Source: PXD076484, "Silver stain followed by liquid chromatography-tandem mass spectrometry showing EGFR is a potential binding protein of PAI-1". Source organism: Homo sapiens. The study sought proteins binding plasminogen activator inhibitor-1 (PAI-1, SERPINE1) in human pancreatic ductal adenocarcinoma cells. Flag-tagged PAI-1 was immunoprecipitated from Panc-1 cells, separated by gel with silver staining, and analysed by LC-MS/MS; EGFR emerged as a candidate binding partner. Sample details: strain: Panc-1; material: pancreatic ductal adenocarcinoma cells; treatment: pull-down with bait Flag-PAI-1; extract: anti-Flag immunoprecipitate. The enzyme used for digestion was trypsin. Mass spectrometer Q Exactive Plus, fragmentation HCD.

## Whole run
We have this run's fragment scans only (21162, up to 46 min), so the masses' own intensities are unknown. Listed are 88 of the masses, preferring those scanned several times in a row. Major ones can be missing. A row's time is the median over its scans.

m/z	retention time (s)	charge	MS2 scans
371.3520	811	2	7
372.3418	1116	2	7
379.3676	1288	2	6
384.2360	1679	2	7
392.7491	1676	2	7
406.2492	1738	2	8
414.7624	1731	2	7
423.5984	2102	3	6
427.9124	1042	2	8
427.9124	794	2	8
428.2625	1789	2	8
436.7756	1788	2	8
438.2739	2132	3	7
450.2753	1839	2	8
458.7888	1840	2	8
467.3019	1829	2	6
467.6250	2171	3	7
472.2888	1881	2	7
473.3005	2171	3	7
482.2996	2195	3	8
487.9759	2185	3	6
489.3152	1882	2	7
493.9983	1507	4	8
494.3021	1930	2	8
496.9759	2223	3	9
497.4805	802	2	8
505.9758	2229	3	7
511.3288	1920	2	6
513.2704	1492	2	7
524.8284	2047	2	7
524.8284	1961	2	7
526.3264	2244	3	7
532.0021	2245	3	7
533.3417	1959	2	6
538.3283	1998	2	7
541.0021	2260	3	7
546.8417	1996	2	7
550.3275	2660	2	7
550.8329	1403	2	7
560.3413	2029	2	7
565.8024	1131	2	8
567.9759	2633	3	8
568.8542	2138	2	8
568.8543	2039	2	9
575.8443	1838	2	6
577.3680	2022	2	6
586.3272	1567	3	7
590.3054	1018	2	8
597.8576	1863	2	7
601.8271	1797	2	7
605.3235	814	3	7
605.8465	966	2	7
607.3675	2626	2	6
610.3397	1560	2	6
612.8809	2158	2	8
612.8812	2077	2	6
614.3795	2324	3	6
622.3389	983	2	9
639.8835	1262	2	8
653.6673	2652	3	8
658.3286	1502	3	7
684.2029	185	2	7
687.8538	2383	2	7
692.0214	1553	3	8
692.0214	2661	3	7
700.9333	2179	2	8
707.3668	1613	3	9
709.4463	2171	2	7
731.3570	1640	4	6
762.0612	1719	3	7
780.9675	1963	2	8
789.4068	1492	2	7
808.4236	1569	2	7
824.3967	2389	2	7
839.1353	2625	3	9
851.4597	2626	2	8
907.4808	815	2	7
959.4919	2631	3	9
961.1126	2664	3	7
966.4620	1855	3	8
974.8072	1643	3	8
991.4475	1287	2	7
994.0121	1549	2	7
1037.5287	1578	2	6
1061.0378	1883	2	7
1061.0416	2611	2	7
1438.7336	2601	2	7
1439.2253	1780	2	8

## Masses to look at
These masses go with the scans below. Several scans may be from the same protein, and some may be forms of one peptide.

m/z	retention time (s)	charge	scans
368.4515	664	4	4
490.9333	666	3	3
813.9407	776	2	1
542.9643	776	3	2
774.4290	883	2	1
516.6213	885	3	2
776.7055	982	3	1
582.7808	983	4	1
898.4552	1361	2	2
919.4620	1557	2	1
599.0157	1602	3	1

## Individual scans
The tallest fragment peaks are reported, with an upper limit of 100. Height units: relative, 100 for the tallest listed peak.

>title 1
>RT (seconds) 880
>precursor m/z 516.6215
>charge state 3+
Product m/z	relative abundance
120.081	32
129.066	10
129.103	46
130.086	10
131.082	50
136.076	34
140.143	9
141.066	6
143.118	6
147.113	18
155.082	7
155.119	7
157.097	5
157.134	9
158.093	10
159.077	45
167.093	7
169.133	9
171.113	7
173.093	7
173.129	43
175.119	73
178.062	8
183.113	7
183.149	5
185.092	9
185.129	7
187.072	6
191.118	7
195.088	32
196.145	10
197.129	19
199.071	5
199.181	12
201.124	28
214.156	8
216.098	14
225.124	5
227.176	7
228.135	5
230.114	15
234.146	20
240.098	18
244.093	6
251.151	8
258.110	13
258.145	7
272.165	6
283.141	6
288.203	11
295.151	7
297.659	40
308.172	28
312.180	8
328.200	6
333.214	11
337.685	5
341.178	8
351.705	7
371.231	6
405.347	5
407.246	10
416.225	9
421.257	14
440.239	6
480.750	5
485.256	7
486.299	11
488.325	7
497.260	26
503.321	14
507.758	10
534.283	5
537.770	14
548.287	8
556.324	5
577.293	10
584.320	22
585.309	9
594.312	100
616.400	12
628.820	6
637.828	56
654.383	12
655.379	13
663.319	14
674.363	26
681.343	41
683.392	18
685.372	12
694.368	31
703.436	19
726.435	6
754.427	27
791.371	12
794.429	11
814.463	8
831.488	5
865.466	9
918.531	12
What each peak is:
- imm. Y, 136.076
- y1-NH3, 158.093
- a2, 167.093
- y1, 175.119
- b2, 195.088
- int. PGQ, 283.141
- y2-NH3, 295.151
- y5 2+, 297.659
- b3, 308.172
- y2, 312.180
- y6 2+, 341.178
- int. VALS, 371.231
- b4, 421.257
- y3, 440.239
- y4, 497.260
- a5, 556.324
- b5, 584.320
- y5, 594.312
- y6, 681.343
- b6, 683.392
- a7, 726.435
- b7, 754.427
- y7, 794.429
- y8, 865.466
Top candidate: GHLLYVALSPGQHR (99%)

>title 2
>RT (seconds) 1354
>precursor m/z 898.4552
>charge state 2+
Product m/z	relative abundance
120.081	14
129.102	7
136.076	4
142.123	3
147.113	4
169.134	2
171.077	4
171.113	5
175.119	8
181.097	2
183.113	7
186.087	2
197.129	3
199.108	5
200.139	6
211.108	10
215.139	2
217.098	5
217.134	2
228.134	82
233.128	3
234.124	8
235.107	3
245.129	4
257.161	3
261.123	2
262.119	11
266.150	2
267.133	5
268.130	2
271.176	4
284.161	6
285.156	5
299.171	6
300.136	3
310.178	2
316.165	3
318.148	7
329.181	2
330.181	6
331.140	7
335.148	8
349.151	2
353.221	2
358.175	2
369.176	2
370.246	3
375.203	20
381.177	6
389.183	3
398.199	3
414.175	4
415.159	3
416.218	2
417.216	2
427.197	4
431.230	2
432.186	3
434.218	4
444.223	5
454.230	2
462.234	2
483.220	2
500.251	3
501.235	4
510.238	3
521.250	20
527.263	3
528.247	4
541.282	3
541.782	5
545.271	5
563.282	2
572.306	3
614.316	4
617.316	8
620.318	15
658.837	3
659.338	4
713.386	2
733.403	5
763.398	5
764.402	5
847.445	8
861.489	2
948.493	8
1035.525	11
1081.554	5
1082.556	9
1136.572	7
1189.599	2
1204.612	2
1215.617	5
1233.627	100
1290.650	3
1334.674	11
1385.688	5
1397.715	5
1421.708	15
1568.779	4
What each peak is:
- imm. F, 120.081
- int. TP-CO, 171.113
- y1, 175.119
- int. TP-H2O, 181.097
- int. TP, 199.108
- a2, 200.139
- b2-NH3, 211.108
- int. FS-H2O, 217.098
- b2, 228.134
- int. NF-CO, 234.124
- int. FS, 235.107
- int. NF, 262.119
- int. TNI, 329.181
- int. NFS-H2O, 331.140
- y2, 335.148
- int. NFS, 349.151
- b3-NH3, 358.175
- b3, 375.203
- y3, 434.218
- b4-H2O, 444.223
- b4, 462.234
- y4, 521.250
- b5-H2O, 545.271
- b5, 563.282
- int. PTSTNI, 614.316
- y11 2+, 617.316
- y5, 620.318
- y12-H2O 2+, 658.837
- y12-H2O 2+ 13C, 659.338
- y6, 733.403
- y7, 847.445
- y8, 948.493
- y9, 1035.525
- y10, 1136.572
- y11-H2O, 1215.617
- y11, 1233.627
- y12, 1334.674
- y13, 1421.708
- y14, 1568.779
Top candidate: LNFSTPTSTNIVSVC(cam)R (99%)

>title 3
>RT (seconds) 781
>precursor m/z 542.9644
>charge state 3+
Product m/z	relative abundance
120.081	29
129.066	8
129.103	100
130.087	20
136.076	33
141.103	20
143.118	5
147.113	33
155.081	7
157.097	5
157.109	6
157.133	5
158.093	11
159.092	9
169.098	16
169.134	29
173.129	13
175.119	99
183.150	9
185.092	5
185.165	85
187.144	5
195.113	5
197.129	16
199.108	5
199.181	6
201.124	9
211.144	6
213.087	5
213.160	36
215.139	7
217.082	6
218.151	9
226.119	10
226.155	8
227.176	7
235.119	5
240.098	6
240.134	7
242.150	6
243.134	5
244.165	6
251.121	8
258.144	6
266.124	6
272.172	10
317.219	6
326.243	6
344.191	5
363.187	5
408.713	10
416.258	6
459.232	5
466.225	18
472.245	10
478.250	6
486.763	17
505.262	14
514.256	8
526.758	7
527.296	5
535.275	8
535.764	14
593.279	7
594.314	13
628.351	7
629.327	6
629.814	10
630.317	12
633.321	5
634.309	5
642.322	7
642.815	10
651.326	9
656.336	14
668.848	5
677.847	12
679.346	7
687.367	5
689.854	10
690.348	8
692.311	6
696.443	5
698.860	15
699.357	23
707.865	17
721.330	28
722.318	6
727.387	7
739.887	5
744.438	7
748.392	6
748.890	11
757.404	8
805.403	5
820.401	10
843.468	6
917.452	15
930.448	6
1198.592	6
What each peak is:
- y1-H2O, 157.109
- y1-NH3, 158.093
- y1, 175.119
- a2, 185.165
- b2, 213.160
- b3, 326.243
- y5 2+, 344.191
- y6 2+, 408.713
- y11 3+, 472.245
- y7-NH3 2+, 478.250
- y7 2+, 486.763
- y8-H2O 2+, 535.275
- y8-NH3 2+, 535.764
- y9-NH3 2+, 593.279
- y10-H2O 2+, 642.322
- y10-NH3 2+, 642.815
- y10 2+, 651.326
- y5, 687.367
- y11-H2O 2+, 698.860
- y11-NH3 2+, 699.357
- y11 2+, 707.865
- y12-H2O 2+, 748.392
- y12-NH3 2+, 748.890
- y12 2+, 757.404
Top candidate: IVLVDDREC(cam)PVRR (99%)

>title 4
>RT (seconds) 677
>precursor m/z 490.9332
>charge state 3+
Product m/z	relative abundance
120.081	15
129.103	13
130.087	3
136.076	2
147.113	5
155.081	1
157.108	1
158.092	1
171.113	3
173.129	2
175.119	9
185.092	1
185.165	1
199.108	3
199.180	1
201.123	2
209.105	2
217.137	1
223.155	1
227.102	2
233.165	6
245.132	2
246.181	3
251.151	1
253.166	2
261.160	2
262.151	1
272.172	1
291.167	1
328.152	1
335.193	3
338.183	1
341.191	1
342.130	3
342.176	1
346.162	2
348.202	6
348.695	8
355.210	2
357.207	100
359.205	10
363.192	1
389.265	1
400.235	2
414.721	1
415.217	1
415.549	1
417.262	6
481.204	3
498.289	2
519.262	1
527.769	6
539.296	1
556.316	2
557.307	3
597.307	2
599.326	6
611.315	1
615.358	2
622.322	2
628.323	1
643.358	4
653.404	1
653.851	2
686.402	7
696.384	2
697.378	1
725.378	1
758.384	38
What each peak is:
- imm. F, 120.081
- y1-H2O, 157.108
- y1-NH3, 158.092
- int. PT-CO, 171.113
- y1, 175.119
- int. PS, 185.092
- int. PT, 199.108
- int. PE, 227.102
- a2, 233.165
- b2, 261.160
- y2, 262.151
- y3-H2O, 341.191
- int. PED, 342.130
- y3-NH3, 342.176
- y6-H2O 2+, 348.202
- y6-NH3 2+, 348.695
- int. PTR, 355.210
- y6 2+, 357.207
- y3, 359.205
- a3, 389.265
- b3-NH3, 400.235
- y7 2+, 414.721
- b3, 417.262
- y9 2+, 527.769
- int. PTRPS, 539.296
- y10-NH3 2+, 597.307
- y5-NH3, 599.326
- a5, 615.358
- b5, 643.358
- y11-NH3 2+, 653.851
- y6-NH3, 696.384
- b6, 758.384
Top candidate: FLRPEDPTRPSR (99%)

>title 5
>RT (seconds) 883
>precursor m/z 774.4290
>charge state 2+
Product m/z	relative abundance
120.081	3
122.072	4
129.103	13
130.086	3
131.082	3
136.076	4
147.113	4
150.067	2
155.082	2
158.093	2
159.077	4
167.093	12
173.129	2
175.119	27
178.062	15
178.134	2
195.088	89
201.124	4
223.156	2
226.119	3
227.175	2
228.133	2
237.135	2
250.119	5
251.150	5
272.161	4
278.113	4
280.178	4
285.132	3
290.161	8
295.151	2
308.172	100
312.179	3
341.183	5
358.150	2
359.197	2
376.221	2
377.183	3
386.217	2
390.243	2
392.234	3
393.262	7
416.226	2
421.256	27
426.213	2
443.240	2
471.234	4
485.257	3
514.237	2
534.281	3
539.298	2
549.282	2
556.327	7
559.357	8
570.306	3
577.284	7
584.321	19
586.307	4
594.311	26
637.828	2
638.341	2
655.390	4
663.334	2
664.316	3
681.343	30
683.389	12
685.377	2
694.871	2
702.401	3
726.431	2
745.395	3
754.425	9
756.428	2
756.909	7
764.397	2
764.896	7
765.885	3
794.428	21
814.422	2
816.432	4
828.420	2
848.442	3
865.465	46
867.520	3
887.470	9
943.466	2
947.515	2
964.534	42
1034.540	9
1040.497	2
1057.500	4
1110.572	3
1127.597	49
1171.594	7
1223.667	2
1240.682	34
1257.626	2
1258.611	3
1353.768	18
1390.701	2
Same neutral mass as scan 1, at another charge and at about the same time. Recurring here: that scan's b6, b7, y1, y2, y5, y6, y7 and y8.
What each peak is:
- imm. Y, 136.076
- int. PG, 155.082
- y1-NH3, 158.093
- a2, 167.093
- int. LS-CO, 173.129
- y1, 175.119
- b2, 195.088
- int. LS, 201.124
- int. HL-CO, 223.156
- int. LL, 227.175
- int. HL, 251.150
- int. ALS, 272.161
- a3, 280.178
- b3-H2O, 290.161
- y2-NH3, 295.151
- b3, 308.172
- y2, 312.179
- int. LYV, 376.221
- int. LLY, 390.243
- a4, 393.262
- b4, 421.256
- a5, 556.327
- y5-NH3, 577.284
- b5, 584.321
- y5, 594.311
- a6, 655.390
- y6-H2O, 663.334
- y6-NH3, 664.316
- y6, 681.343
- b6, 683.389
- a7, 726.431
- b7, 754.425
- y7, 794.428
- y8-NH3, 848.442
- y8, 865.465
- y9-NH3, 947.515
- y9, 964.534
- y10-NH3, 1110.572
- y10, 1127.597
- y11, 1240.682
- y12, 1353.768
Top candidate: GHLLYVALSPGQHR (99%)

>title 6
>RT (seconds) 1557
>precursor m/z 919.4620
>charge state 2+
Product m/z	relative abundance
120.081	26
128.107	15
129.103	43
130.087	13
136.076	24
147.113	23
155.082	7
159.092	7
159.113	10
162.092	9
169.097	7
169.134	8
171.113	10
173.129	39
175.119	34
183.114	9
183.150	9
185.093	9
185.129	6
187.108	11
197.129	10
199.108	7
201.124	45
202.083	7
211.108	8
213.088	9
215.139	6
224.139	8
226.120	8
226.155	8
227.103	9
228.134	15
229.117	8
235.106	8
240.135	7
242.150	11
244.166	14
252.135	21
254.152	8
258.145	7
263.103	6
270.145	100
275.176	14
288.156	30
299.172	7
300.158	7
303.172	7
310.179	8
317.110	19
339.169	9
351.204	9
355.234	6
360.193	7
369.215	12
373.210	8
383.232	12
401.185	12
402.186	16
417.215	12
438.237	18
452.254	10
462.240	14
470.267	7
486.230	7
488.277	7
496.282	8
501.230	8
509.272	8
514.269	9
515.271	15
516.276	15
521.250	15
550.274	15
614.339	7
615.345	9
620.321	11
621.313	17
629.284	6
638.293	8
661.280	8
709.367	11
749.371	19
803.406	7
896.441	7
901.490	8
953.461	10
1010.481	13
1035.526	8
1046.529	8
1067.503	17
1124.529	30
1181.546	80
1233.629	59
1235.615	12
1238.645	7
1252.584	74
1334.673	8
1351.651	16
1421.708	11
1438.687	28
Against scan 2, the neutral mass is about 42.01 Da heavier. Shared peaks include scan 2's y1, y4, y5, y9, y11, y12 and y13. Shifted by that mass: scan 2's b2 to 270.145, b3 to 417.215.
What each peak is:
- imm. F, 120.081
- a1, 128.107
- y1, 175.119
- a2, 242.150
- b2-H2O, 252.135
- b2, 270.145
- int. TPT, 300.158
- b3, 417.215
- int. PTSTN, 501.230
- y4, 521.250
- y5, 620.321
- y9, 1035.526
- y11, 1233.629
- y12, 1334.673
- y13, 1421.708
Top candidate: (ac)-LNFSTPTSTNIVSVC(cam)R (85%)

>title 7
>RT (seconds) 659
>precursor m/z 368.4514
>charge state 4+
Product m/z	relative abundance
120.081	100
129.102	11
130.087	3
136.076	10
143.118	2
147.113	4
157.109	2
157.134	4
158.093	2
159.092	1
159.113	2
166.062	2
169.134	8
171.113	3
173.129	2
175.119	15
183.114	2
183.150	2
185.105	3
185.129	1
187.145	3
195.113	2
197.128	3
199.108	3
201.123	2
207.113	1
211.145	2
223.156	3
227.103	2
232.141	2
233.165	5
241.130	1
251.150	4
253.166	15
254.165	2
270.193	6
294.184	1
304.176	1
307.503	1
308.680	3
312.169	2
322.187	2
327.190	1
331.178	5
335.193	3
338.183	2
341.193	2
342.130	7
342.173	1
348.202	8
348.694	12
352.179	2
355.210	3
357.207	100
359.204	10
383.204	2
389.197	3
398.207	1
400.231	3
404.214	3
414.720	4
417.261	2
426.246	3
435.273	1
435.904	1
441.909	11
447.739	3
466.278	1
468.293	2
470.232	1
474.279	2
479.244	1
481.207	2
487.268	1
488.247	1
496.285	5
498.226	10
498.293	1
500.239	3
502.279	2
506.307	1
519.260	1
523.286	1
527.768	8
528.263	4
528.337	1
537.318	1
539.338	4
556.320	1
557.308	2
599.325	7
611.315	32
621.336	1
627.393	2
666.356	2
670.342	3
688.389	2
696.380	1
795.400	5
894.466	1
Same neutral mass as scan 4, in a different charge state and at about the same time. The peaks in common include scan 4's b3, y1, y3, y6 2+, y7 2+ and y9 2+.
What each peak is:
- imm. F, 120.081
- y1-H2O, 157.109
- y1-NH3, 158.093
- int. PT-CO, 171.113
- y1, 175.119
- int. PT, 199.108
- int. PE, 227.103
- a2, 233.165
- int. LR, 270.193
- y5 2+, 308.680
- y3-H2O, 341.193
- int. PED, 342.130
- y6-H2O 2+, 348.202
- y6-NH3 2+, 348.694
- y9 3+, 352.179
- int. PTR, 355.210
- y6 2+, 357.207
- y3, 359.204
- int. RPE, 383.204
- b3-NH3, 400.231
- y10 3+, 404.214
- y7 2+, 414.720
- b3, 417.261
- y11 3+, 441.909
- b8-NH3 2+, 470.232
- y8 2+, 479.244
- int. LRPE, 496.285
- y9-NH3 2+, 519.260
- y9 2+, 527.768
- y5-NH3, 599.325
- y6-NH3, 696.380
Top candidate: FLRPEDPTRPSR (99%)
Probably mixed in: LPVEEAYKR (3+, m/z 368.88): b2 211.145, y3 466.278, y4 537.318, y5 666.356, y6 795.400, y7 894.466

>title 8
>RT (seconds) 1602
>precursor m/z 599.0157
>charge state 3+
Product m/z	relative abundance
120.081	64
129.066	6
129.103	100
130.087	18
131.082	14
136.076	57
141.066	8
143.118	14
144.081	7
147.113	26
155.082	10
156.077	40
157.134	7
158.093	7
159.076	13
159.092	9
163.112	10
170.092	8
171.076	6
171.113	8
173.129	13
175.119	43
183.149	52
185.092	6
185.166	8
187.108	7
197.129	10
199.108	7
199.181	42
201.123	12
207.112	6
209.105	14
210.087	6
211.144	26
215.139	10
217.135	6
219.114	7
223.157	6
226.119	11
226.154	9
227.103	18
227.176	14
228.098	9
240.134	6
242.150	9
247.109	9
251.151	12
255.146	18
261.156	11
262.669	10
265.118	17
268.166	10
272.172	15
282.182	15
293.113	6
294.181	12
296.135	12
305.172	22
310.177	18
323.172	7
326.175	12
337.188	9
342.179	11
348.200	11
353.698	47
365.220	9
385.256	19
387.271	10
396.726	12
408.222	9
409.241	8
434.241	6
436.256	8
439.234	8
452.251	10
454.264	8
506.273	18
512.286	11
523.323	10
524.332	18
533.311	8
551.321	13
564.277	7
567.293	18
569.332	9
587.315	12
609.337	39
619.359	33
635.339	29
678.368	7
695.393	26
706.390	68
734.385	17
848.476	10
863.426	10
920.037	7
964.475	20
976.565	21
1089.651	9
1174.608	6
What each peak is:
- y1, 156.077
- b4-NH3 2+, 219.114
- b2, 226.154
- y2, 255.146
- int. PGL, 268.166
- int. PLA, 282.182
- y6 2+, 305.172
- y3, 342.179
- b6 2+, 348.200
- y7 2+, 353.698
- int. LPPG, 365.220
- b7 2+, 396.726
- int. PPGLS, 452.251
- int. PGLSV, 454.264
- y5, 512.286
- int. PPGLSV, 551.321
- int. PPMLQ, 567.293
- y6, 609.337
- b6-NH3, 678.368
- b6, 695.393
- y7, 706.390
- b9, 976.565
- b10, 1089.651
Top candidate: KPPMLQPLALPPGLSVH (99%)

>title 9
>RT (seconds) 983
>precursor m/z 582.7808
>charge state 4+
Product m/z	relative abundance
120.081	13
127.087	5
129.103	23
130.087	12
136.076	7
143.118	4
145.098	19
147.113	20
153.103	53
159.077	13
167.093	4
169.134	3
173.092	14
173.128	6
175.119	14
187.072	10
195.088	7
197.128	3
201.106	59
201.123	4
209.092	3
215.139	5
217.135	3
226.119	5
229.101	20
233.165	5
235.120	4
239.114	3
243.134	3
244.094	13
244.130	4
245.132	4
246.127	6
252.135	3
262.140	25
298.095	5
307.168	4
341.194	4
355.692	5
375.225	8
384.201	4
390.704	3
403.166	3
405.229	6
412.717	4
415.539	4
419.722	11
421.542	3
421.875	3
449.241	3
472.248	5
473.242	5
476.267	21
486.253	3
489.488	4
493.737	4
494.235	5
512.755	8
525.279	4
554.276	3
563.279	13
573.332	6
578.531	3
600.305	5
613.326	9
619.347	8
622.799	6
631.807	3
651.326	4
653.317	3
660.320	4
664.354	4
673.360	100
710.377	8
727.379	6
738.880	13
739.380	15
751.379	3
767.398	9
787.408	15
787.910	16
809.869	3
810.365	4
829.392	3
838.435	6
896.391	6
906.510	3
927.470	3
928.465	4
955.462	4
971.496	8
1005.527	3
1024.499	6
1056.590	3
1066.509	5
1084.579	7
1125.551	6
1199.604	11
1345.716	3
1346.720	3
What each peak is:
- a2, 159.077
- y1, 175.119
- b2, 187.072
- int. AGP, 226.119
- b3, 244.094
- y5 2+, 307.168
- y6 2+, 355.692
- y7 2+, 384.201
- int. C(cam)LE, 403.166
- y3, 405.229
- y8 2+, 419.722
- y12 3+, 421.542
- y12 3+ 13C, 421.875
- y4, 476.267
- b5, 494.235
- y10 2+, 512.755
- y11-H2O 2+, 554.276
- y11 2+, 563.279
- precursor-NH3 4+, 578.531
- y5, 613.326
- y12-H2O 2+, 622.799
- y12 2+, 631.807
- y13 2+, 660.320
- y6, 710.377
- y7, 767.398
- b16 2+, 809.869
- b16 2+ 13C, 810.365
- y8, 838.435
- b8, 896.391
- y10, 1024.499
- b10, 1066.509
- y11, 1125.551
Top candidate: DAGLHC(cam)LELGHTGEAGPHAMVR (99%)
Probably mixed in: ATPMPSRPSTTPFIDK (3+, m/z 582.64): y1 147.113, b2 173.092, y2 262.140, y3 375.225, y5 619.347, y9 1005.527, y12 1345.716

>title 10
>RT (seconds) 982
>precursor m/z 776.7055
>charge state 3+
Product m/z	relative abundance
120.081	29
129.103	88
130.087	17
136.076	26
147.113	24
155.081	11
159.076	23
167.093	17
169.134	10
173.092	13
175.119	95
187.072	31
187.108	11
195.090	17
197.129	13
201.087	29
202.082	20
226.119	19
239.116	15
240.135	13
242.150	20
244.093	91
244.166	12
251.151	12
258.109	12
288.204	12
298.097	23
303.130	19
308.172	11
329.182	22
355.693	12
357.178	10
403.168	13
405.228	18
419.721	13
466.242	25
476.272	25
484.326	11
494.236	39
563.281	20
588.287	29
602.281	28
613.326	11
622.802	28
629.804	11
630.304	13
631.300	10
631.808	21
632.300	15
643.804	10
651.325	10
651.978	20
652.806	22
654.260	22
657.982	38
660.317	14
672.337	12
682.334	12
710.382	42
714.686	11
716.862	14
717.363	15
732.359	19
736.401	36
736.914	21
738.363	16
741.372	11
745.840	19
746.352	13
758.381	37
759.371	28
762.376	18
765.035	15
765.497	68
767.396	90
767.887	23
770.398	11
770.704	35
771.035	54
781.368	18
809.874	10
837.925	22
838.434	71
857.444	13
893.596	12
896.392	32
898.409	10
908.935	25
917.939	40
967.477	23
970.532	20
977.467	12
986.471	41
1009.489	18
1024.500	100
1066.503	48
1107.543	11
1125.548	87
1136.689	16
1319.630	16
The same neutral mass as scan 9, at another charge and at about the same time. The peaks in common include scan 9's y7, y8, y8 2+, y10, y11, y11 2+, y12 2+ and y13 2+.
What each peak is:
- int. GP, 155.081
- a2, 159.076
- int. GH-CO, 167.093
- int. EA-CO, 173.092
- y1, 175.119
- b2, 187.072
- int. GH, 195.090
- int. EA, 201.087
- int. AGP, 226.119
- int. HT, 239.116
- int. AGL, 242.150
- b3, 244.093
- int. LH, 251.151
- int. GEA, 258.109
- int. HC(cam), 298.097
- int. GLH, 308.172
- a4, 329.182
- y6 2+, 355.693
- b4, 357.178
- int. C(cam)LE, 403.168
- y3, 405.228
- y8 2+, 419.721
- a5, 466.242
- y4, 476.272
- b5, 494.236
- y11 2+, 563.281
- b11 2+, 602.281
- y5, 613.326
- y12-H2O 2+, 622.802
- y12 2+, 631.808
- b12-H2O 2+, 643.804
- b12 2+, 652.806
- b6, 654.260
- y13 2+, 660.317
- y6, 710.382
- y20 3+, 714.686
- y14 2+, 716.862
- y14 2+ 13C, 717.363
- y21 3+, 738.363
- b14 2+, 745.840
- y7, 767.396
- precursor-H2O 3+, 770.704
- precursor-NH3 3+, 771.035
- b15 2+, 781.368
- b16 2+, 809.874
- y16 2+, 837.925
- y8, 838.434
- b8, 896.392
- y17-H2O 2+, 908.935
- y17 2+, 917.939
- y9, 967.477
- y18-H2O 2+, 977.467
- y18 2+, 986.471
- b9, 1009.489
- y10, 1024.500
- b10, 1066.503
- y11-H2O, 1107.543
- y11, 1125.548
- y13, 1319.630
Top candidate: DAGLHC(cam)LELGHTGEAGPHAMVR (99%)

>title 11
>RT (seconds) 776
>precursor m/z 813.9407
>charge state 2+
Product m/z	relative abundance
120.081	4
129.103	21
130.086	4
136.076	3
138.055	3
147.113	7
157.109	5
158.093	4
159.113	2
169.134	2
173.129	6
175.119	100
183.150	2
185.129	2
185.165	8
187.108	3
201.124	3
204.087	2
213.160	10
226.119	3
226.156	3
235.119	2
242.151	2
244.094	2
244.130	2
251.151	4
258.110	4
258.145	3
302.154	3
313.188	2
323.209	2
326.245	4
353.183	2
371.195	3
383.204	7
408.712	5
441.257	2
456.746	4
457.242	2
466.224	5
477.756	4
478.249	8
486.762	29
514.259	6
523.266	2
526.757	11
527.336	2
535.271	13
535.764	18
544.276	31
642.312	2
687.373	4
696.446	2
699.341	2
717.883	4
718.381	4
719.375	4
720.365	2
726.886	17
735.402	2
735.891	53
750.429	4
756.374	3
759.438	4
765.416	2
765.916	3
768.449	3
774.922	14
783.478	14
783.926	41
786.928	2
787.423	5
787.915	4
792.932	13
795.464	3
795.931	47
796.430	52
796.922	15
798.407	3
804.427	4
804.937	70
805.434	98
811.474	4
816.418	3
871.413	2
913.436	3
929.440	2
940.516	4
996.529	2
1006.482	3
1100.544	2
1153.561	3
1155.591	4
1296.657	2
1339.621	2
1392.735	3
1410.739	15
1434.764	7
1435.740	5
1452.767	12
The same neutral mass as scan 3, at another charge and at about the same time. Shared peaks include scan 3's b2, b3, y1, y5, y6 2+ and y7 2+.
What each peak is:
- y1-H2O, 157.109
- y1-NH3, 158.093
- y1, 175.119
- a2, 185.165
- b2, 213.160
- b3, 326.245
- y6 2+, 408.712
- y7-H2O 2+, 477.756
- y7-NH3 2+, 478.249
- y7 2+, 486.762
- y8-H2O 2+, 535.271
- y8-NH3 2+, 535.764
- y8 2+, 544.276
- y5, 687.373
- b12-H2O 2+, 717.883
- b12-H2O 2+ 13C, 718.381
- b12 2+, 726.886
- a7, 783.478
- y6-H2O, 798.407
- precursor-H2O 2+, 804.937
- precursor-NH3 2+, 805.434
- b7, 811.474
- y6, 816.418
- b8, 940.516
- b9, 1100.544
- b11, 1296.657
- b12-H2O, 1434.764
- b12-NH3, 1435.740
- b12, 1452.767
Top candidate: IVLVDDREC(cam)PVRR (99%)

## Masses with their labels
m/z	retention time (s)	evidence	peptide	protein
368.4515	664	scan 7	FLRPEDPTRPSR	PFAS
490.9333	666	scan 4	FLRPEDPTRPSR	PFAS
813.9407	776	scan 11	IVLVDDREC(cam)PVRR	PFAS
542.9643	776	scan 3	IVLVDDREC(cam)PVRR	PFAS
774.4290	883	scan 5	GHLLYVALSPGQHR	PFAS
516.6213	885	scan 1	GHLLYVALSPGQHR	PFAS
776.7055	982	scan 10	DAGLHC(cam)LELGHTGEAGPHAMVR	PFAS
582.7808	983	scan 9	DAGLHC(cam)LELGHTGEAGPHAMVR	PFAS
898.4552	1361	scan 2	LNFSTPTSTNIVSVC(cam)R	PFAS
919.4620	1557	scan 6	(ac)-LNFSTPTSTNIVSVC(cam)R	PFAS
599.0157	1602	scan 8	KPPMLQPLALPPGLSVH	PFAS

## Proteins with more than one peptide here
- Scans 1, 2, 3, 4, 5, 6, 7, 8, 9, 10 and 11: 6 peptides of Phosphoribosylformylglycinamidine synthase (PFAS, O15067). These scans cover residues 94-109, 283-294, 598-610, 646-662, 849-862 and 970-991 of its 1338 residues.